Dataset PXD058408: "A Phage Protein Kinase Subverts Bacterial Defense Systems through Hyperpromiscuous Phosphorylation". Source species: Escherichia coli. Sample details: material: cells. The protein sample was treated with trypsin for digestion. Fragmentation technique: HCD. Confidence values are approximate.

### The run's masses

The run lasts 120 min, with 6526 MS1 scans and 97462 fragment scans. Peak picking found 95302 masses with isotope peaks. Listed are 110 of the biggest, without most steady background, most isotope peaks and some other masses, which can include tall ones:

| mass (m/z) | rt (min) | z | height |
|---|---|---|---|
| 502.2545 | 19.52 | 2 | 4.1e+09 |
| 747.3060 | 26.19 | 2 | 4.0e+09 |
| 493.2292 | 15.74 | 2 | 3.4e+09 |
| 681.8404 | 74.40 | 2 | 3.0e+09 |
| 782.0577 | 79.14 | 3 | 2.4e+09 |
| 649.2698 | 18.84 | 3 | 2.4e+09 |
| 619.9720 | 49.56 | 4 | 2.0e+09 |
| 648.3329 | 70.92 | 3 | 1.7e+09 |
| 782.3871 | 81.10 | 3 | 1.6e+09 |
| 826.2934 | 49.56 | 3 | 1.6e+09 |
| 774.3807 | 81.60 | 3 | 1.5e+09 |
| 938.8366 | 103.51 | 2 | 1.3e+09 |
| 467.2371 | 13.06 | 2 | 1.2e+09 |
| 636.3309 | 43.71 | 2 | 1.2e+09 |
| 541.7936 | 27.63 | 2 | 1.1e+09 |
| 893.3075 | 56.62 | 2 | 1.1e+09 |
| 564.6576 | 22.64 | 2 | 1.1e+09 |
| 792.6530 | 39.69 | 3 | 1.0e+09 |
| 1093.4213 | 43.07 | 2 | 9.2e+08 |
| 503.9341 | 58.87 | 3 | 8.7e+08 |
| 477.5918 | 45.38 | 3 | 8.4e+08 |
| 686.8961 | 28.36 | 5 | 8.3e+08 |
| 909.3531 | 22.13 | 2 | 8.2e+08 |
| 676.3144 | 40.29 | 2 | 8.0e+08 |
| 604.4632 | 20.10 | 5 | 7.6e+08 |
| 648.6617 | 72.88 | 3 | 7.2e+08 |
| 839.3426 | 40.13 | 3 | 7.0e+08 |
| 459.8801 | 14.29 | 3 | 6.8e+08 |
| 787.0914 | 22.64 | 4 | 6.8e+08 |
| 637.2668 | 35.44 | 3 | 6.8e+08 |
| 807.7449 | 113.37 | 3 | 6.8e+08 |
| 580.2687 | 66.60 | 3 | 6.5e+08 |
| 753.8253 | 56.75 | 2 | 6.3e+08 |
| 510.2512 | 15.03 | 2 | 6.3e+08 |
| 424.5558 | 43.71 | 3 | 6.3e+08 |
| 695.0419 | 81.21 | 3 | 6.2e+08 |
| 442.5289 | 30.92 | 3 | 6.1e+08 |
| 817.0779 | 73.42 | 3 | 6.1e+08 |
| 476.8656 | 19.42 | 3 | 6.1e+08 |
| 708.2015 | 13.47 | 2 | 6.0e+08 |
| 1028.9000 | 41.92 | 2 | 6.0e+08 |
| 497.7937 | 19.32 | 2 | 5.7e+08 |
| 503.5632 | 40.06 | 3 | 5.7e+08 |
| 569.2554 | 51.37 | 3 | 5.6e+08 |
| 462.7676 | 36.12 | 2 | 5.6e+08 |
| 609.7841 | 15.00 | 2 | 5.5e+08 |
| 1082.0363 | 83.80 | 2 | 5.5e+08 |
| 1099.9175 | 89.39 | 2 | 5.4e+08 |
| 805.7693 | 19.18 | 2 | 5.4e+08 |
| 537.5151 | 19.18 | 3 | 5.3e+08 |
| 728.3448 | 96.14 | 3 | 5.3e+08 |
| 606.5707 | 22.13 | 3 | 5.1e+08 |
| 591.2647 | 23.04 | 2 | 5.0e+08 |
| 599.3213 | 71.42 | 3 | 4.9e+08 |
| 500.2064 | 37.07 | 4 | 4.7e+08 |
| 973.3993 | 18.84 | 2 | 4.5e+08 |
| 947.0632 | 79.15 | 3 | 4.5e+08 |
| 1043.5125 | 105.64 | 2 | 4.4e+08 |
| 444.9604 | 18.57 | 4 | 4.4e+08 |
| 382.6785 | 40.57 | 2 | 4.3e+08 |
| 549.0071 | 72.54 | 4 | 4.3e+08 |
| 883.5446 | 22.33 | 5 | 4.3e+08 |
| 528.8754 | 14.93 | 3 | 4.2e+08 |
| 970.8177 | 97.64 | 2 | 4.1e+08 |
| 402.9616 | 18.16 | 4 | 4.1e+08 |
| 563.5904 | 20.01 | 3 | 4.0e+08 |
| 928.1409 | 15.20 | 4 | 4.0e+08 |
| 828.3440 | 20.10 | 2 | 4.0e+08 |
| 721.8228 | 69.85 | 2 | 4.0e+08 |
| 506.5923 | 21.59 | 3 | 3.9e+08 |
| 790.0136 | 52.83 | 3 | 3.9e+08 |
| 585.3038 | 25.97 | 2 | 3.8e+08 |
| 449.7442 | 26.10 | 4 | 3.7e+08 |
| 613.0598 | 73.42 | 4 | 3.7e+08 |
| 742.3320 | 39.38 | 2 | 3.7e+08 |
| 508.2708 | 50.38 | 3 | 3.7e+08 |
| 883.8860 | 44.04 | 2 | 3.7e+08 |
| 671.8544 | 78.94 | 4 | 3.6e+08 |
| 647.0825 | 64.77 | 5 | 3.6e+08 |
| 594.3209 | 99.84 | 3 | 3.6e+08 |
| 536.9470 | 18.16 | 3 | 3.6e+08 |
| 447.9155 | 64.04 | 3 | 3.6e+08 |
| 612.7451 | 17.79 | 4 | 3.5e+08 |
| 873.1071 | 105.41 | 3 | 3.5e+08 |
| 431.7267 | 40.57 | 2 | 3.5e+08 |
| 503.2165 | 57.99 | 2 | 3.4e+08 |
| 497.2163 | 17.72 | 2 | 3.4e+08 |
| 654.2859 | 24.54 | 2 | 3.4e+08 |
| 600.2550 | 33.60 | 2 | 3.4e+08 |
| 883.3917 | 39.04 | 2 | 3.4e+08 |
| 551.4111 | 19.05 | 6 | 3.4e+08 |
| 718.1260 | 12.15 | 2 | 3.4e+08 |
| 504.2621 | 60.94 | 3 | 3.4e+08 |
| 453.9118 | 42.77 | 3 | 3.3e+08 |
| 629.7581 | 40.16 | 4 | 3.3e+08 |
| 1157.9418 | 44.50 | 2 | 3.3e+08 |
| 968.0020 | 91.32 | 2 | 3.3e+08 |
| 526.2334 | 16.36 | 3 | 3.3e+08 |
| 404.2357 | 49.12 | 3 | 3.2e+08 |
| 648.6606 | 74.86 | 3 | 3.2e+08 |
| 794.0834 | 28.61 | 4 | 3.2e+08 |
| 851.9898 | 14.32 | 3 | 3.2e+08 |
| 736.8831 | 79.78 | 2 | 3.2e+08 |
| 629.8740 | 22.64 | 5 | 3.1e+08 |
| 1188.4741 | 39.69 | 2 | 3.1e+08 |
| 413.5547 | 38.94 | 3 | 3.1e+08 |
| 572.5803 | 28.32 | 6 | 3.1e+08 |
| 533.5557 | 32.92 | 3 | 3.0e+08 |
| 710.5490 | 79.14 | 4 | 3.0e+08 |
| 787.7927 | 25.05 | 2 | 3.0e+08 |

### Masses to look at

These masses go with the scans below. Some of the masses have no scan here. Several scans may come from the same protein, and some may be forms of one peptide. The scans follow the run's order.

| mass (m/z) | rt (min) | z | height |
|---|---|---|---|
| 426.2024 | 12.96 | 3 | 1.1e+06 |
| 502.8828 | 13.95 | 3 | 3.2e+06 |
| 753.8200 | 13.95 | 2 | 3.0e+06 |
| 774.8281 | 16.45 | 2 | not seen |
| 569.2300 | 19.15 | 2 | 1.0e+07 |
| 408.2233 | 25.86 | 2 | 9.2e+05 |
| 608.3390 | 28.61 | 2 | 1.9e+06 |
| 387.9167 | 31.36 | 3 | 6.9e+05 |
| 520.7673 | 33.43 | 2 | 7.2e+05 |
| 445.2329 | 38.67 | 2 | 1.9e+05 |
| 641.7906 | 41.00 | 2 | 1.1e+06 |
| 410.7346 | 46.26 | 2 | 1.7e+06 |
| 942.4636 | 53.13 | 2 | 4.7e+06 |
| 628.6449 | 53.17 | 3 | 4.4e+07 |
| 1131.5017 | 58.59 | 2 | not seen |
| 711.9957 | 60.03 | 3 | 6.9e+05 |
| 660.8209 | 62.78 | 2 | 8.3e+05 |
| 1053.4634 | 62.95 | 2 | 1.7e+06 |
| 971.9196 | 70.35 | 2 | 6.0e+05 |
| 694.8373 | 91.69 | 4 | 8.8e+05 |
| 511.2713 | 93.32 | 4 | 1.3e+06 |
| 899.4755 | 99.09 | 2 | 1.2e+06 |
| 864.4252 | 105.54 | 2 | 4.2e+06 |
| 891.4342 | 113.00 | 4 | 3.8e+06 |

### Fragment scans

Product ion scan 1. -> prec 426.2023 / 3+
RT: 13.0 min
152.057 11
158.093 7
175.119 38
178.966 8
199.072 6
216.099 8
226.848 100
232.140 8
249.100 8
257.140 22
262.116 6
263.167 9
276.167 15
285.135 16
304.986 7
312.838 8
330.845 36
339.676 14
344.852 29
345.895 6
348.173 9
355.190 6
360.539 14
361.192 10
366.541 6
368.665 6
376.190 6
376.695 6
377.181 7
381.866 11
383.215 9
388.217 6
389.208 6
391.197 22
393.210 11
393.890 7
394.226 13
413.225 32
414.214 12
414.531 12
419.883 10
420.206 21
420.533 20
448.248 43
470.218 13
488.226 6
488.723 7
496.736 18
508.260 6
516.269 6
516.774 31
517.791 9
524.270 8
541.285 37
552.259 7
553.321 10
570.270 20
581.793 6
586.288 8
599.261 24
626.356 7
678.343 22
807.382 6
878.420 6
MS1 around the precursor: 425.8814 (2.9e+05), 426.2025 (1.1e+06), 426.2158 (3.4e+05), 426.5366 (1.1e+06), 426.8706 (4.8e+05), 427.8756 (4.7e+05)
Fragment ions:
175.12: y1 +R
276.17: y2 +T
413.23: y3 +H
541.29: y4 +Q
678.34: y5 +H
339.68: y5++
807.38: y6 +E
878.42: y7 +A
496.74: y8++ +N
570.27: y9++ +F
285.14: b2 +HF
470.22: b4 +NA
599.26: b5 +E
368.67: b6++ +H
158.09: y1-NH3
488.23: y8-NH3++
257.14: a2
420.53: precursor-NH3+++
488.72: y8-NH3++ M+1
First choice: HFNAEHQHTR (confident)

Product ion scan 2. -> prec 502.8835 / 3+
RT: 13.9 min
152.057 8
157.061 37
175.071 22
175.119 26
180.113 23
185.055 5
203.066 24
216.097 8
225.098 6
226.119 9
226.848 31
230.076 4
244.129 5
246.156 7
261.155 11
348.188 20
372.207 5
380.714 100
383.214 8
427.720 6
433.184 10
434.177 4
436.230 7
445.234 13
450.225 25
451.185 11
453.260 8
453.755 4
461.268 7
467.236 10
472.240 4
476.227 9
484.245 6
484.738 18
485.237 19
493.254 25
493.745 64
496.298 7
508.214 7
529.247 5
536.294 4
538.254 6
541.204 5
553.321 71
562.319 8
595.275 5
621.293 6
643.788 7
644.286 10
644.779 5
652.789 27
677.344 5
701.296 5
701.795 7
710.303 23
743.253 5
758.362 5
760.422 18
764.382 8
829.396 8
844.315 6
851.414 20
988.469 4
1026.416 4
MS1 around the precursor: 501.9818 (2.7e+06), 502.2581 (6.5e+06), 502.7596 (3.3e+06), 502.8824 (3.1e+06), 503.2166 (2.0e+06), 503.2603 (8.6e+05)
Fragment ions:
261.16: y2 +NK
348.19: y3 +S
461.27: y4 +I
562.32: y5 +T
677.34: y6 +D
764.38: y7 +S
851.41: y8 +S
988.47: y9 +H
538.25: y10++ +S
595.28: y11++ +N
652.79: y12++ +D
710.30: y13++ +D
203.07: b2 +SD
743.25: b7
244.13: y2-NH3
529.25: y10-H2O++
643.79: y12-H2O++
701.30: y13-H2O++
701.80: y13-NH3++
185.06: b2-H2O
175.07: a2
644.29: y12-H2O++ M+1
First choice: SDDNSHSSDTISNK (confident)

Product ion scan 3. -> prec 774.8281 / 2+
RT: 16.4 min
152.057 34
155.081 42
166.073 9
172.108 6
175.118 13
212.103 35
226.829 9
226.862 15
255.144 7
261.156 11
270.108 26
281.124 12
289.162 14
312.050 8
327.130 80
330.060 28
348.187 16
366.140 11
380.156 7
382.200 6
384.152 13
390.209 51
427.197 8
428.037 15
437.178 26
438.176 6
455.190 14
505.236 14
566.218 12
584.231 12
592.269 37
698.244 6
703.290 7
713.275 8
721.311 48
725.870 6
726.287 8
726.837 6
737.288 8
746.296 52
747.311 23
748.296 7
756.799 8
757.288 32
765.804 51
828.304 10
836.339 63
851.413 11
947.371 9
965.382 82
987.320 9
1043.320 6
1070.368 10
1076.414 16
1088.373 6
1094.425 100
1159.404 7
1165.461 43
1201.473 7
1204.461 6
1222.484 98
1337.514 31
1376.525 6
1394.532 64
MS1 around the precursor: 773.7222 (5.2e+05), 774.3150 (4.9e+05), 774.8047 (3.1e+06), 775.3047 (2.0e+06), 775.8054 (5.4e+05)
Relative to scan 2, this peptide measures about 42.01 Da heavier. Shared peaks include that scan's y2, y3 and y8.
Fragment ions:
261.16: y2 +NK
348.19: y3 +S
851.41: y8
698.24: b6
987.32: b9 +SSD
1088.37: b10 +T
1201.47: b11 +I
1070.37: b10-H2O
765.80: precursor-H2O++
First choice: (ac)-SDDNSHSSDTISNK (probable)

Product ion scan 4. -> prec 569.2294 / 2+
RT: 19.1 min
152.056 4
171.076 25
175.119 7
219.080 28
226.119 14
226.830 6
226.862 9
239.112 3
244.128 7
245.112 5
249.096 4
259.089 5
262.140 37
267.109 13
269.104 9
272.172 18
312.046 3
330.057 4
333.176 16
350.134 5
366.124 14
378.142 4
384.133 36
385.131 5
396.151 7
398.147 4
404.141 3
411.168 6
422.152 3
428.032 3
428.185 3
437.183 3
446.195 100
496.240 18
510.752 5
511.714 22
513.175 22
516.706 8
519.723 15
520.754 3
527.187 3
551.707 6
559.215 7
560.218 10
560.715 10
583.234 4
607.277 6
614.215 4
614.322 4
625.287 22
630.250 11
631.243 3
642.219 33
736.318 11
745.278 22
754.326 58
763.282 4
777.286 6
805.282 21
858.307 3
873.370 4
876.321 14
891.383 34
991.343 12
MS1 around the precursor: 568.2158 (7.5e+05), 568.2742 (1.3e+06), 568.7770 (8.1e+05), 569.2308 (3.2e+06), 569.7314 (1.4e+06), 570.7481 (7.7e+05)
Fragment ions:
262.14: y2 +DK
333.18: y3 +A
496.24: y4 +Y
625.29: y5 +E
754.33: y6 +E
891.38: y7 +H
446.20: y7++
511.71: y8++ +M
384.13: b3 +DMH
513.18: b4 +E
642.22: b5 +E
805.28: b6 +Y
876.32: b7 +A
991.34: b8 +D
244.13: y2-H2O
245.11: y2-NH3
607.28: y5-H2O
736.32: y6-H2O
873.37: y7-H2O
366.12: b3-H2O
858.31: b7-H2O
219.08: a2
777.29: a6
560.72: precursor-NH3++
239.11: internal-HE-CO
249.10: internal-HE-H2O
267.11: internal-HE
269.10: internal-MH
350.13: internal-YAD
378.14: internal-HEE-H2O
396.15: internal-HEE
398.15: internal-MHE
422.15: internal-EEY
559.22: internal-HEEY
First choice: DMHEEYADK (confident)

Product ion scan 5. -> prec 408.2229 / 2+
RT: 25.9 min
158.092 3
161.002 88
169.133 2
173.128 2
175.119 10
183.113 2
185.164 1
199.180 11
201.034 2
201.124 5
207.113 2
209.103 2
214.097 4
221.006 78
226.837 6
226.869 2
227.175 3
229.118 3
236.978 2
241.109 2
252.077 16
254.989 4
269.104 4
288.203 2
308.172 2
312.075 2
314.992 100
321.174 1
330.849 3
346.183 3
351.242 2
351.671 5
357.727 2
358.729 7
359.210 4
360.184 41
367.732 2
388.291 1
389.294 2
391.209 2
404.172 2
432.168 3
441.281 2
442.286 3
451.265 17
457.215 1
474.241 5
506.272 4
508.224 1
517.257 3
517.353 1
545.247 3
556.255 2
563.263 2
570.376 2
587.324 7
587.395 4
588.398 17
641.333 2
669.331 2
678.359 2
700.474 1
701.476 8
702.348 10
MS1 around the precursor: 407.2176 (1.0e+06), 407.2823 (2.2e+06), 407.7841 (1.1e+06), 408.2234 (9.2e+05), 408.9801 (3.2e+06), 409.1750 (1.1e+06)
Fragment ions:
175.12: y1 +R
346.18: y3 +NG
474.24: y4 +Q
587.32: y5 +L
702.35: y6 +D
229.12: b2 +LD
158.09: y1-NH3
457.22: y4-NH3
201.12: a2
First choice: LDLQNGR (probable)

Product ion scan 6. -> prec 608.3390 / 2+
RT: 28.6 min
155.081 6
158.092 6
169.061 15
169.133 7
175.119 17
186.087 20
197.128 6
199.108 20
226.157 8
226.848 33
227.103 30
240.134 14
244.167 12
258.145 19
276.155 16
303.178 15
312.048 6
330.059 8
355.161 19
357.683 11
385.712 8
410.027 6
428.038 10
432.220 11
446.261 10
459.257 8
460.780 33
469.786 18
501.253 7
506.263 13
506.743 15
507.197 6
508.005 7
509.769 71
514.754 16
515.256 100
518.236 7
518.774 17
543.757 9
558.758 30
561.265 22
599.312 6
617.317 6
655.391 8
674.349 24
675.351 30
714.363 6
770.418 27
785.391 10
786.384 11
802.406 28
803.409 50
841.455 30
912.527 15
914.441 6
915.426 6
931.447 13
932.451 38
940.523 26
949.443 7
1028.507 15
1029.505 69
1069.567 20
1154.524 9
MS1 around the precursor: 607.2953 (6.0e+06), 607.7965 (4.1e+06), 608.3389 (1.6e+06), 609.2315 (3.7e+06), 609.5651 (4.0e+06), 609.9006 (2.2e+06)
Fragment ions:
276.16: y2 +EK
446.26: y4 +AV
655.39: b6
770.42: b7 +D
385.71: b7++
841.46: b8 +A
940.52: b9 +V
1069.57: b10 +E
258.15: y2-H2O
912.53: a9
First choice: ARVTVQDAVEK (probable)
Probably mixed in: ANPEQLEEQR (2+, m/z 607.29): y1 175.12, b2 186.09, y2 303.18, y3 432.22, y4 561.27, y5 674.35, y6 802.41, y7 931.45, y8 1028.51

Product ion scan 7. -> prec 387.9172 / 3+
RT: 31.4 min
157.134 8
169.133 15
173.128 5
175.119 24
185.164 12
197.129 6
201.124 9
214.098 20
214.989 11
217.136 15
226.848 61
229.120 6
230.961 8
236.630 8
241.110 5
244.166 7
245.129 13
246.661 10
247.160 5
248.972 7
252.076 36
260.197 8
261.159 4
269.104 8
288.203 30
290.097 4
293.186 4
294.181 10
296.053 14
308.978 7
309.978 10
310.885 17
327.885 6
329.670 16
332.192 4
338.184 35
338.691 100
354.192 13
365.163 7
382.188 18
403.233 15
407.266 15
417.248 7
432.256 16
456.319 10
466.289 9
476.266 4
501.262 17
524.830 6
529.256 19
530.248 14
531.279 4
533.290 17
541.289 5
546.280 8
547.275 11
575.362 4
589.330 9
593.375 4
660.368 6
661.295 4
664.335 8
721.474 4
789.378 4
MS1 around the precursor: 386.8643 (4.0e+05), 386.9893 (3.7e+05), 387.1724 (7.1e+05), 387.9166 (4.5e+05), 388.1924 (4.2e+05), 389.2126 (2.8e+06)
Fragment ions:
456.32: y4
593.38: y5 +H
721.47: y6 +K
524.83: y9++ +VEV
466.29: y8-H2O++
185.16: a2
First choice: IVEVKHPLVK (probable)

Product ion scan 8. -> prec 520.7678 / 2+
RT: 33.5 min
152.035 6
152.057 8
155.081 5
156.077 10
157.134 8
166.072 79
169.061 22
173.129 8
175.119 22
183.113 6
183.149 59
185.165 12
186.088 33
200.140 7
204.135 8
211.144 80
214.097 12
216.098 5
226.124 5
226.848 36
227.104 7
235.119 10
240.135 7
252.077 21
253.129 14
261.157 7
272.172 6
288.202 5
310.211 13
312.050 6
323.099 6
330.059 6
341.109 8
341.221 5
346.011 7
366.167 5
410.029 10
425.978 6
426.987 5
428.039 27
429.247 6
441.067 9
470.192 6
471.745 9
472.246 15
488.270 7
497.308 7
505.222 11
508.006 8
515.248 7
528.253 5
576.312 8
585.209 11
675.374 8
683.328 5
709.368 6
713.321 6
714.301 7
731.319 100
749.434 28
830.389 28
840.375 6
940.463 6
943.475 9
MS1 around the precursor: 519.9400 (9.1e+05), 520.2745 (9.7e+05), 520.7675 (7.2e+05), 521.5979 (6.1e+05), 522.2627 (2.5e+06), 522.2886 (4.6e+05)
Fragment ions:
505.22: y4
731.32: y6 +PE
366.17: y6++
830.39: y7 +V
943.48: y8 +L
472.25: y8++
211.14: b2 +PL
310.21: b3 +V
713.32: y6-H2O
714.30: y6-NH3
183.15: a2
470.19: internal-PEEN
First choice: PLVPEENDK (probable)

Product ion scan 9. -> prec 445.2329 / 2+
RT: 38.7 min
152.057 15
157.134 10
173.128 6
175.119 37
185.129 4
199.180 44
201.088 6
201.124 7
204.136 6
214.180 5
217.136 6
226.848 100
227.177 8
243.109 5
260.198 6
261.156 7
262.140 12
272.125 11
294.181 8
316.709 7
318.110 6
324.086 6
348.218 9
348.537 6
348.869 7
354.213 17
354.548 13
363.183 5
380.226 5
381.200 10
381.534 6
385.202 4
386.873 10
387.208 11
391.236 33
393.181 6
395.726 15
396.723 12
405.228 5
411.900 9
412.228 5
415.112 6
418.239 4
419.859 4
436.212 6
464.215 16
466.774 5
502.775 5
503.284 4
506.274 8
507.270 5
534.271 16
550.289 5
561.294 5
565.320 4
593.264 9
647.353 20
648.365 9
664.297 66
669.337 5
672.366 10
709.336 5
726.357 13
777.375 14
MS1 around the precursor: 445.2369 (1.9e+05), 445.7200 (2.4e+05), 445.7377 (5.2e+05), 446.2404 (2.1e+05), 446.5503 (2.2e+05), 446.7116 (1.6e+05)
Fragment ions:
175.12: y1 +R
405.23: y3 +VM
534.27: y4 +E
647.35: y5 +L
243.11: b2 +NQ
First choice: NQLEVMR (probable)
Probably mixed in: LIAEAMDK (2+, m/z 445.74): b2 227.18, y2 262.14, y3 393.18, y4 464.22, y5 593.26, y6 664.30

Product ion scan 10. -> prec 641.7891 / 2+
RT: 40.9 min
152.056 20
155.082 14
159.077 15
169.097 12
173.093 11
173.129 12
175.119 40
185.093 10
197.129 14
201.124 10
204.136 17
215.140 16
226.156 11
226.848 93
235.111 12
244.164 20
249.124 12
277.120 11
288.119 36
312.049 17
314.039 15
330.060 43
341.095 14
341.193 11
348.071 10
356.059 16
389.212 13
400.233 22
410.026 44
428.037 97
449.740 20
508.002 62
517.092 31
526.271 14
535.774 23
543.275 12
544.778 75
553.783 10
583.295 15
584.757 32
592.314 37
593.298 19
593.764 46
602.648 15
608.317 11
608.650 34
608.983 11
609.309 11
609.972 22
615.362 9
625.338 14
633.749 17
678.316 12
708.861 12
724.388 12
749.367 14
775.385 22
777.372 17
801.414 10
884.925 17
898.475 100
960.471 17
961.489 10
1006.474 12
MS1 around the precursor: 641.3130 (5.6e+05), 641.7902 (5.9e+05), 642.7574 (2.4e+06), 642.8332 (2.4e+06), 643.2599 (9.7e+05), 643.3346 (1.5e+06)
Fragment ions:
175.12: y1 +R
400.23: y3 +PQ
678.32: y5 +YD
1006.47: y8 +AEQ
277.12: b2 +FE
249.12: a2
First choice: FEAEQYDPQR (probable)

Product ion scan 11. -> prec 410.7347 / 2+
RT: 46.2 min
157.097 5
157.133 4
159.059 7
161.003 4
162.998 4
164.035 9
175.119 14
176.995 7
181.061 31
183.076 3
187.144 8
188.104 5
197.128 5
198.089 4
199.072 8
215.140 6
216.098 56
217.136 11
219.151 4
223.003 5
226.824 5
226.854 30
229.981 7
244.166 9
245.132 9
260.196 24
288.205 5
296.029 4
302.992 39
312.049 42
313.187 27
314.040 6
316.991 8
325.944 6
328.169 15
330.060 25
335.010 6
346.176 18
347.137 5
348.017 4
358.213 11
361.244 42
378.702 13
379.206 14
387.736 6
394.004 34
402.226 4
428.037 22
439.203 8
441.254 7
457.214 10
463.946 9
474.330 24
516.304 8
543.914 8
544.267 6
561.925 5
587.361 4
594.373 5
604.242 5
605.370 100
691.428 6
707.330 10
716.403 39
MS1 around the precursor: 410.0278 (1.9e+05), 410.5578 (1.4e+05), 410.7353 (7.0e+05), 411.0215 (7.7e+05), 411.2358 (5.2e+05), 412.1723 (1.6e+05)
Fragment ions:
260.20: y2 +LK
361.24: y3 +T
474.33: y4 +I
605.37: y5 +M
216.10: b2 +SQ
347.14: b3 +M
587.36: y5-H2O
716.40: y6-NH3
358.21: y6-H2O++
198.09: b2-H2O
199.07: b2-NH3
188.10: a2
First choice: SQMITLK (confident)

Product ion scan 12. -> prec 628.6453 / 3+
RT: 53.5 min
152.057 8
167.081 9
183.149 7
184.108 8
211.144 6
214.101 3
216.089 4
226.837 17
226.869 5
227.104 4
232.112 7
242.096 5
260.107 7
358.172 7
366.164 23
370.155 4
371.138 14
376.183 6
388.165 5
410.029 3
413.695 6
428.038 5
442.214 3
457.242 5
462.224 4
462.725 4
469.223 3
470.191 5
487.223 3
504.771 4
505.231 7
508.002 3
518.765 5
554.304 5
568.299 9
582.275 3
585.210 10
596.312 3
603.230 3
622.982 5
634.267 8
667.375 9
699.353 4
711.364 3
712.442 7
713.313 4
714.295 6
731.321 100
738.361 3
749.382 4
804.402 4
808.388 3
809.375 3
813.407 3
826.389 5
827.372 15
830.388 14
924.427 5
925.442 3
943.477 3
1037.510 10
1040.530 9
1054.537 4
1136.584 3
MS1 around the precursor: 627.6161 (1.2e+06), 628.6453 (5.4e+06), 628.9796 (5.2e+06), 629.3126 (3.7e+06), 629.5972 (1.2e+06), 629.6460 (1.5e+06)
Against scan 8, this peptide measures about 843.39 Da heavier. Recurring here: scan 8's y4, y6, y6++, y7 and y8. Shifted by that mass: scan 8's b2 to 1054.54 (b10 here).
Fragment ions:
376.18: y3 +NDK
505.23: y4 +E
634.27: y5 +E
731.32: y6 +P
366.16: y6++
830.39: y7 +V
943.48: y8 +L
1040.53: y9 +P
699.35: y13++
260.11: b2 +QM
388.17: b3 +Q
1054.54: b10
358.17: y3-H2O
713.31: y6-H2O
714.30: y6-NH3
804.40: y15-NH3++
242.10: b2-H2O
370.16: b3-H2O
371.14: b3-NH3
469.22: b4-H2O
711.36: b7-H2O
826.39: b8-H2O
827.37: b8-NH3
413.70: b8-H2O++
924.43: b9-NH3
462.22: b9-H2O++
1037.51: b10-NH3
518.77: b10-H2O++
1136.58: b11-NH3
568.30: b11-H2O++
232.11: a2
183.15: internal-PL-CO
211.14: internal-PL
227.10: internal-PE
470.19: internal-PEEN
462.73: b9-H2O++ M+1
First choice: QMQVGGKDPLVPEENDK (confident)

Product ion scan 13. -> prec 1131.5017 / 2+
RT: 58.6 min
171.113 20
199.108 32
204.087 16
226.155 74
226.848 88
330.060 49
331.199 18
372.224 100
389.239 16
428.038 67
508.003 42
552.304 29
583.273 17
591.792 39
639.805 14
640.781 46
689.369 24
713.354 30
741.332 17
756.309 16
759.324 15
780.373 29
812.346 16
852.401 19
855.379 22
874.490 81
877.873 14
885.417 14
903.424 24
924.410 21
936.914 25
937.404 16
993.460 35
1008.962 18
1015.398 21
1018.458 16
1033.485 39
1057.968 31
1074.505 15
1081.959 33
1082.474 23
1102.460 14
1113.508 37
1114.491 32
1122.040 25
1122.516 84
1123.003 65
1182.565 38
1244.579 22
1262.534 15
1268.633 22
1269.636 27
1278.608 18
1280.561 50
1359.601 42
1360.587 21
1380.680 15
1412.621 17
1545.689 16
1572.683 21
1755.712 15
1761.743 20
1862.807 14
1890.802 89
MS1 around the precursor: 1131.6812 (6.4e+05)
Fragment ions:
372.22: y3 +PKQ
903.42: y7
1018.46: y8 +D
713.35: b7
1244.58: b12
1359.60: b13 +D
1545.69: b14 +W
1761.74: b16 +SE
1890.80: b17 +E
885.42: y7-H2O
936.91: b17-H2O++
937.40: b17-NH3++
1862.81: a17
1122.52: precursor-H2O++
1123.00: precursor-NH3++
First choice: RIPSSGDLSESDDWSEEPKQ (probable)

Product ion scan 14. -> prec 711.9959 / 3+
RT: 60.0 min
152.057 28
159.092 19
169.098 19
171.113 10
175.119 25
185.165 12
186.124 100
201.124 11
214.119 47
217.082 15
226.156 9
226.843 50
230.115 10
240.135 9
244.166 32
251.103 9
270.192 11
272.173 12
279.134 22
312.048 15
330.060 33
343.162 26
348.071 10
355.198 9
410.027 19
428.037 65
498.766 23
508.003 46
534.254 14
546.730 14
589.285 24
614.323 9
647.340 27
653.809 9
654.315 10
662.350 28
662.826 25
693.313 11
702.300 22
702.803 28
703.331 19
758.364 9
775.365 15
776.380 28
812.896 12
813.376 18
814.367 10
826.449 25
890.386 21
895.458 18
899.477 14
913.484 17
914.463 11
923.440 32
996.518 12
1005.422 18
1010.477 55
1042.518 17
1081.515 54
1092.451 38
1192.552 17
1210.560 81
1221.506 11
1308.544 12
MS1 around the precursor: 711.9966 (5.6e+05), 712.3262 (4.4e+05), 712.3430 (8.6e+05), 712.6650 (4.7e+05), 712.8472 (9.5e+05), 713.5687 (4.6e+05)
Fragment ions:
244.17: y2 +PK
589.29: y5 +SEE
775.37: y6 +W
890.39: y7 +D
1005.42: y8 +D
1092.45: y9 +S
546.73: y9++
1221.51: y10 +E
1308.54: y11 +S
270.19: b2 +RI
826.45: b8
913.48: b9 +S
1042.52: b10 +E
226.16: y2-H2O
355.20: y3-H2O
702.30: y12-H2O++
702.80: y12-NH3++
175.12: b3-H2O++
895.46: b9-H2O
159.09: immonium W
First choice: RIPSSGDLSESDDWSEEPK (probable)
Probably mixed in: NVEASFELNDASK (2+, m/z 712.34): b2 214.12, b3 343.16, y5 534.25, y6 647.34, y7 776.38, y9 1010.48, y10 1081.52, y11 1210.56

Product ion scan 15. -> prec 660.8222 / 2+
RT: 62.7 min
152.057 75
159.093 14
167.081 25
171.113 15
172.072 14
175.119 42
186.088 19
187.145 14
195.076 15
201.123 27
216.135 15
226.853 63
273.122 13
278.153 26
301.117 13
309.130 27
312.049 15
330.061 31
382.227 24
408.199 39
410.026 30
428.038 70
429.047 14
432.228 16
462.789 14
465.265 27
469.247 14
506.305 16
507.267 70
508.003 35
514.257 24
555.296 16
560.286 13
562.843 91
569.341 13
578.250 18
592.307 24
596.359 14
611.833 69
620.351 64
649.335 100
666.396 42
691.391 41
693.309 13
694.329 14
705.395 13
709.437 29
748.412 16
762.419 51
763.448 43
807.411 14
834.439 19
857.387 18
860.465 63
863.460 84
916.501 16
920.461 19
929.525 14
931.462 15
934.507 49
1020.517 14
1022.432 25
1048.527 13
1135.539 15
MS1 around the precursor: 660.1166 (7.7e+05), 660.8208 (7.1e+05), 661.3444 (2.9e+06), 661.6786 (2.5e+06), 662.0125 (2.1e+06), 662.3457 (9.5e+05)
Fragment ions:
175.12: y1 +R
592.31: y6
705.40: y7 +I
834.44: y8 +E
1020.52: y9 +W
172.07: b2 +NG
159.09: immonium W
First choice: NGGAWEITASGTR with an M+1 precursor (probable); else N(deam)GGAWEITASGTR (unlikely)

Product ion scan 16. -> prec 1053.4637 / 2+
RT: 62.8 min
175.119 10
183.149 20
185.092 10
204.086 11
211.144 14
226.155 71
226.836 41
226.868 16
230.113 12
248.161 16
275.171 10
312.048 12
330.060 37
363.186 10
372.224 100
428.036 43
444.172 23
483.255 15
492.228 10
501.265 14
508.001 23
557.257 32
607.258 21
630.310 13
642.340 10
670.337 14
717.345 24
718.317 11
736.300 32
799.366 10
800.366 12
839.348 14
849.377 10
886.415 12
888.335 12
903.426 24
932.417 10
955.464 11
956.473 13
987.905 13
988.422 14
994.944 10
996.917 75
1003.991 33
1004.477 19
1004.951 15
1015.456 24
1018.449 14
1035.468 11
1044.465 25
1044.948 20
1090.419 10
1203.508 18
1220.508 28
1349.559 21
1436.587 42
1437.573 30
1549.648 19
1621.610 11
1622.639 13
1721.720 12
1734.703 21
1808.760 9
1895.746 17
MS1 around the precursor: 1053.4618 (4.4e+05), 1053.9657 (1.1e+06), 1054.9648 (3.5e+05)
Compared with scan 13, the neutral mass is about 156.08 Da lighter. Recurring here: scan 13's y3, y7 and y8. Moved by the same mass: scan 13's b13 to 1203.51 (b12 here), b17 to 1734.70 (b16 here).
Fragment ions:
275.17: y2 +KQ
372.22: y3 +P
501.27: y4 +E
630.31: y5 +E
717.35: y6 +S
903.43: y7 +W
1018.45: y8 +D
1220.51: y10 +SD
1349.56: y11 +E
1436.59: y12 +S
1549.65: y13 +L
1721.72: y15 +GD
1808.76: y16 +S
1895.75: y17 +S
996.92: y18++ +P
211.14: b2 +IP
557.26: b6
670.34: b7 +L
886.42: b9 +SE
1203.51: b12 +SDD
1734.70: b16
483.26: y4-H2O
987.91: y18-H2O++
988.42: y18-NH3++
183.15: a2
1044.47: precursor-H2O++
1044.95: precursor-NH3++
185.09: internal-PS
226.16: internal-PK
444.17: internal-PSSGD
First choice: IPSSGDLSESDDWSEEPKQ (confident)

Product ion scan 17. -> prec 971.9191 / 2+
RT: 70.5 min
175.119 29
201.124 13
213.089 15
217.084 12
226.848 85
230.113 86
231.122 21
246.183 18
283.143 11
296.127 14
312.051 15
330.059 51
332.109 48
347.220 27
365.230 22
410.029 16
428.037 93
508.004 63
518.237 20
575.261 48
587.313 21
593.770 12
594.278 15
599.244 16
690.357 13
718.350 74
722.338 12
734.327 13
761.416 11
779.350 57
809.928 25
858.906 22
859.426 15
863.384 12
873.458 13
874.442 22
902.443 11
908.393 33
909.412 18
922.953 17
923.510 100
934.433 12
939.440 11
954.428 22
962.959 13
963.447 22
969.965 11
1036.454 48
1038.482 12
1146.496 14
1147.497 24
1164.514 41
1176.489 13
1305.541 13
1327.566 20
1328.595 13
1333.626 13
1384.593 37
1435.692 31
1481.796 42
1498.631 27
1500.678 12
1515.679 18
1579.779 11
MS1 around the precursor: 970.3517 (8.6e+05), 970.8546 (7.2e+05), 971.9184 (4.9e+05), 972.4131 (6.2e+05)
Fragment ions:
175.12: y1 +R
518.24: y4 +PMD
575.26: y5 +G
722.34: y6 +F
779.35: y7 +G
908.39: y8 +E
1036.45: y9 +Q
1164.51: y10 +Q
1327.57: y11 +Y
1384.59: y12 +G
1498.63: y13 +N
217.08: b2 +TD
332.11: b3 +D
1146.50: y10-H2O
1147.50: y10-NH3
First choice: TDDLNGYQQEGFGPMDR (confident)

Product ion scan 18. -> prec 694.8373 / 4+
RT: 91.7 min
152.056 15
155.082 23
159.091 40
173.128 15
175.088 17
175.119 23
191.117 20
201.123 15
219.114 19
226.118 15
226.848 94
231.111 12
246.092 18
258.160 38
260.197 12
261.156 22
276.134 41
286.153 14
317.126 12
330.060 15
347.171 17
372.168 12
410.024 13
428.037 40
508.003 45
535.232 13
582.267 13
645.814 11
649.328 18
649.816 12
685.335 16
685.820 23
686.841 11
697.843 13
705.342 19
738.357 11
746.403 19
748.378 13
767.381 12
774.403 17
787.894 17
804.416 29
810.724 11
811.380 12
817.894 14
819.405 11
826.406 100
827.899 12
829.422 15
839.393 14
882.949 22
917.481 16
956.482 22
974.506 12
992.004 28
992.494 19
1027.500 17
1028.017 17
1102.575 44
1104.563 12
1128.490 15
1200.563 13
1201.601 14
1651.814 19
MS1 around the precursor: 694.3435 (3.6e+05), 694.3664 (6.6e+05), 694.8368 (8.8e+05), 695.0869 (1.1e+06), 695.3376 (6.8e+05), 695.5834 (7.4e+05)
Fragment ions:
261.16: y2 +NK
1651.81: y14
826.41: y14++
882.95: y15++ +I
956.48: y16++ +F
992.00: y17++ +A
810.72: y22+++
276.13: b3 +GAF
347.17: b4 +A
535.23: b6 +MG
839.39: b24+++
817.89: y14-NH3++
246.09: internal-MGG
317.13: internal-AMGG
First choice: GAFAMGGMAAFIPSKDEEHNNQVLNK (probable)

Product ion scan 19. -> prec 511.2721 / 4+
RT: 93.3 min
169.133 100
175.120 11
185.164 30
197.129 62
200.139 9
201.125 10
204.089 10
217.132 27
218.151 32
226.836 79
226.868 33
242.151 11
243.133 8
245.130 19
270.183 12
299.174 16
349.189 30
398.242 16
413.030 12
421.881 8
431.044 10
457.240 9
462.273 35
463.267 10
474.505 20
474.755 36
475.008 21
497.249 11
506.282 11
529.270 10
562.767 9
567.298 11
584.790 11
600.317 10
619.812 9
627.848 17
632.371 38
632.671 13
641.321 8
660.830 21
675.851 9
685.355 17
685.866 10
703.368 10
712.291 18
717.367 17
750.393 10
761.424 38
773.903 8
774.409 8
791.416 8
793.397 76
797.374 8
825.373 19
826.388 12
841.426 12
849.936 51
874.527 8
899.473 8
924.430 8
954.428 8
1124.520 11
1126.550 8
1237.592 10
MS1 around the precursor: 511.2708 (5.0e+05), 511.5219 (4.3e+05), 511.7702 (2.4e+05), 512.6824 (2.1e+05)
Fragment ions:
218.15: y2 +AK
349.19: y3 +M
462.27: y4 +L
632.37: y6 +GI
761.42: y7 +E
506.28: y9++ +HI
627.85: y11++ +KD
685.36: y12++ +D
457.24: y12+++
793.40: y14++ +SE
529.27: y14+++
849.94: y15++ +I
899.47: y16++ +V
474.51: y17++++ +P
245.13: b2 +FP
584.79: b10++
641.32: b11++ +I
200.14: y2-H2O
201.13: y2-NH3
841.43: y15-NH3++
217.13: a2
474.76: y17++++ M+1
475.01: y17++++ M+2
First choice: FPVISEDKDHIEGILMAK (confident)

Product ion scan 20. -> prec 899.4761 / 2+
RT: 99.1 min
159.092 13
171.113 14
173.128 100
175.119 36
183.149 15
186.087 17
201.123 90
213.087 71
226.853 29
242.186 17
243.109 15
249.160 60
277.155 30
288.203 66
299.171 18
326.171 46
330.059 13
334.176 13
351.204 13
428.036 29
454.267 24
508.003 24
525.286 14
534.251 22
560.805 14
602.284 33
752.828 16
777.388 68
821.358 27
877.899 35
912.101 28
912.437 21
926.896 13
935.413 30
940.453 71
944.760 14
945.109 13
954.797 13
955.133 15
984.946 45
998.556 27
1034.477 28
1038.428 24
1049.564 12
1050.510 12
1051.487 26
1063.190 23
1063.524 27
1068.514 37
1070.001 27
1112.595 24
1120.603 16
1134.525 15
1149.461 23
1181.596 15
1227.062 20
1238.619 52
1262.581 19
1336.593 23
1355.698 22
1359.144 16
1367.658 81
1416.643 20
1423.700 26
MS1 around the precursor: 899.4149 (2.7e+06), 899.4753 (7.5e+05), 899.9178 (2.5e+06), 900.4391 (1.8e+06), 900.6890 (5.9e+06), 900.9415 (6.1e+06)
Fragment ions:
998.56: y9
1112.60: y10 +N
1355.70: y12 +GW
201.12: b2 +VT
242.19: y2-H2O
173.13: a2
159.09: immonium W
First choice: VTIEGWNGPVEIDQIK (probable)

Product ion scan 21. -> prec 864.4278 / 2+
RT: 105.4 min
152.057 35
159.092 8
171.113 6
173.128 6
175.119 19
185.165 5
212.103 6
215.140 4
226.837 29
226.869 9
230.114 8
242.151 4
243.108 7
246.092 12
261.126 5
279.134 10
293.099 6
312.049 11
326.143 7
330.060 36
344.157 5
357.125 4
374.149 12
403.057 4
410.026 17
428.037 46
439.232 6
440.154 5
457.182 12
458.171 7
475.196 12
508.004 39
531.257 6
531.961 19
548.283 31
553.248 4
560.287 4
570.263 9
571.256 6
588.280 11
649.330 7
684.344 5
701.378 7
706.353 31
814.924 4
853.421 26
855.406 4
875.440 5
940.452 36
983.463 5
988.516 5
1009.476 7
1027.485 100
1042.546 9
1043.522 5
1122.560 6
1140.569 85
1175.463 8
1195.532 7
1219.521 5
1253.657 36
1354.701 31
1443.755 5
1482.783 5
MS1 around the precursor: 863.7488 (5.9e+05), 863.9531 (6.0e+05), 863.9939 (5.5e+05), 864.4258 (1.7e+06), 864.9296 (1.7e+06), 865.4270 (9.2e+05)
Fragment ions:
175.12: y1 +R
548.28: y4 +PFE
649.33: y5 +T
706.35: y6 +G
853.42: y7 +F
940.45: y8 +S
1027.49: y9 +S
1140.57: y10 +L
1253.66: y11 +L
1354.70: y12 +T
246.09: b2 +MN
374.15: b3 +Q
475.20: b4 +T
588.28: b5 +L
531.26: y4-NH3
1009.48: y9-H2O
1122.56: y10-H2O
357.13: b3-NH3
457.18: b4-H2O
458.17: b4-NH3
571.26: b5-NH3
684.34: b6-NH3
560.29: a5
212.10: internal-QT-H2O
215.14: internal-TL
230.11: internal-QT
243.11: internal-NQ
344.16: internal-NQT
First choice: MNQTLLSSFGTPFER (confident)

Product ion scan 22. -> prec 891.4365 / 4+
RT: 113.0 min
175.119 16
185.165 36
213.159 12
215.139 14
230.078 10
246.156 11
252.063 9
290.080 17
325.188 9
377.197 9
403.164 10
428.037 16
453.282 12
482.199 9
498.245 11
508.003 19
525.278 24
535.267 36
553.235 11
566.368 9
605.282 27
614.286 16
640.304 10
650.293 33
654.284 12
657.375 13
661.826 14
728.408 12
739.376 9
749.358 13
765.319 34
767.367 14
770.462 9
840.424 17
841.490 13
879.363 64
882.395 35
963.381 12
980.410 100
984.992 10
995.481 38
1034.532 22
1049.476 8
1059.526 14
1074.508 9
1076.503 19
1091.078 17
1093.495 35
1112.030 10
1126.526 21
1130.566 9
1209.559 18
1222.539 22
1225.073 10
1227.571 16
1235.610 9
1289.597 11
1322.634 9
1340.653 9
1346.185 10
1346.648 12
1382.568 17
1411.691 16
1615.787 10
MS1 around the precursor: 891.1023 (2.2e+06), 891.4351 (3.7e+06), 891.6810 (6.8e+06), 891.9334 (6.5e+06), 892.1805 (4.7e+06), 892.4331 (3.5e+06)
Fragment ions:
175.12: y1 +R
246.16: y2 +A
377.20: y3 +M
535.27: y5 +GT
650.29: y6 +D
765.32: y7 +D
879.36: y8 +N
980.41: y9 +T
1093.50: y10 +L
1222.54: y11 +E
1382.57: y12 +C(cam)
1076.50: y20++
1112.03: y21++ +A
482.20: b5
553.24: b6 +A
654.28: b7 +T
767.37: b8 +I
882.40: b9 +D
995.48: b10 +L
498.25: b10++
1126.53: b11 +M
1227.57: b12 +T
614.29: b12++
1340.65: b13 +L
1411.69: b14 +A
1615.79: b16 +GF
984.99: b20++
1034.53: b21++ +V
1091.08: b22++ +L
1235.61: b24++ +C(cam)E
963.38: y9-NH3
749.36: b8-H2O
1209.56: b12-H2O
605.28: b12-H2O++
1322.63: b13-H2O
661.83: b13-H2O++
739.38: a8
185.17: internal-VL-CO
213.16: internal-VL
215.14: internal-TI
230.08: internal-ND
290.08: internal-C(cam)E
325.19: internal-PAGV
403.16: internal-LC(cam)E
First choice: GGHTEATIDLMTLAGFKPAGVLC(cam)ELTNDDGTMAR (probable)

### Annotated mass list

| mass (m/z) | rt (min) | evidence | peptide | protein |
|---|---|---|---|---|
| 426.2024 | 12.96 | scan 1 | HFNAEHQHTR | matP |
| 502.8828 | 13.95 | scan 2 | SDDNSHSSDTISNK | corC |
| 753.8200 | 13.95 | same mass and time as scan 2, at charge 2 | SDDNSHSSDTISNK | corC |
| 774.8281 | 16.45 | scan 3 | (ac)-SDDNSHSSDTISNK | corC |
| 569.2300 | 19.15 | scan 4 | DMHEEYADK | - |
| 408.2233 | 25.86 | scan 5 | LDLQNGR | artI |
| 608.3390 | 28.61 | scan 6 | ARVTVQDAVEK | rpoZ |
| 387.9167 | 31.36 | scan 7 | IVEVKHPLVK | upp |
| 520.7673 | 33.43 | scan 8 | PLVPEENDK | rpoZ |
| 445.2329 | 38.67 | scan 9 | NQLEVMR | aceB |
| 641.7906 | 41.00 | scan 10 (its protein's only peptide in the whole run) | FEAEQYDPQR | yqjH (rests on one peptide) |
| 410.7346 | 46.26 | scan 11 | SQMITLK | corC |
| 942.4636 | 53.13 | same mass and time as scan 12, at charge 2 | QMQVGGKDPLVPEENDK | rpoZ |
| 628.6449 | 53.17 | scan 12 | QMQVGGKDPLVPEENDK | rpoZ |
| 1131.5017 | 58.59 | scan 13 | RIPSSGDLSESDDWSEEPKQ | yacG |
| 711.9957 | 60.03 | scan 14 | RIPSSGDLSESDDWSEEPK | yacG |
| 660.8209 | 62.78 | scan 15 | NGGAWEITASGTR with an M+1 precursor | - |
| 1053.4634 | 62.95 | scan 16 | IPSSGDLSESDDWSEEPKQ | yacG |
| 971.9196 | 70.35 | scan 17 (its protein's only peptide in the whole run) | TDDLNGYQQEGFGPMDR | betA (rests on one peptide) |
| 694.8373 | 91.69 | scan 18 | GAFAMGGMAAFIPSKDEEHNNQVLNK | aceB |
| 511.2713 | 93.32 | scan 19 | FPVISEDKDHIEGILMAK | corC |
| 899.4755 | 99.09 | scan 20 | VTIEGWNGPVEIDQIK | upp |
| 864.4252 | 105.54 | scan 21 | MNQTLLSSFGTPFER | ribB |
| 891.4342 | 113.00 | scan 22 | GGHTEATIDLMTLAGFKPAGVLC(cam)ELTNDDGTMAR | ribB |

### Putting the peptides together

- Scans 2, 3, 11 and 19: 3 peptides of Magnesium and cobalt efflux protein CorC (corC, P0AE80). These scans cover residues 2-15, 77-83 and 103-120 of its 292 residues.
- Scans 6, 8 and 12: 3 peptides of DNA-directed RNA polymerase subunit omega (rpoZ, P0A802). These scans cover residues 2-12 and 29-45 of its 91 residues.
- Scans 7 and 20: 2 peptides of Uracil phosphoribosyltransferase (upp, P0A8F2). These scans cover residues 3-12 and 52-67 of its 208 residues.
- Scans 9 and 18: 2 peptides of Malate synthase A (aceB, P08997). These scans cover residues 323-348 and 388-394 of its 533 residues.
- Scans 13, 14 and 16: 3 peptides of DNA gyrase inhibitor YacG (yacG, P0A8H9). These scans cover residues 46-65 of its 65 residues.
- Scans 21 and 22: 2 peptides of 3,4-dihydroxy-2-butanone 4-phosphate synthase (ribB, P0A7J1). These scans cover residues 1-15 and 151-184 of its 217 residues.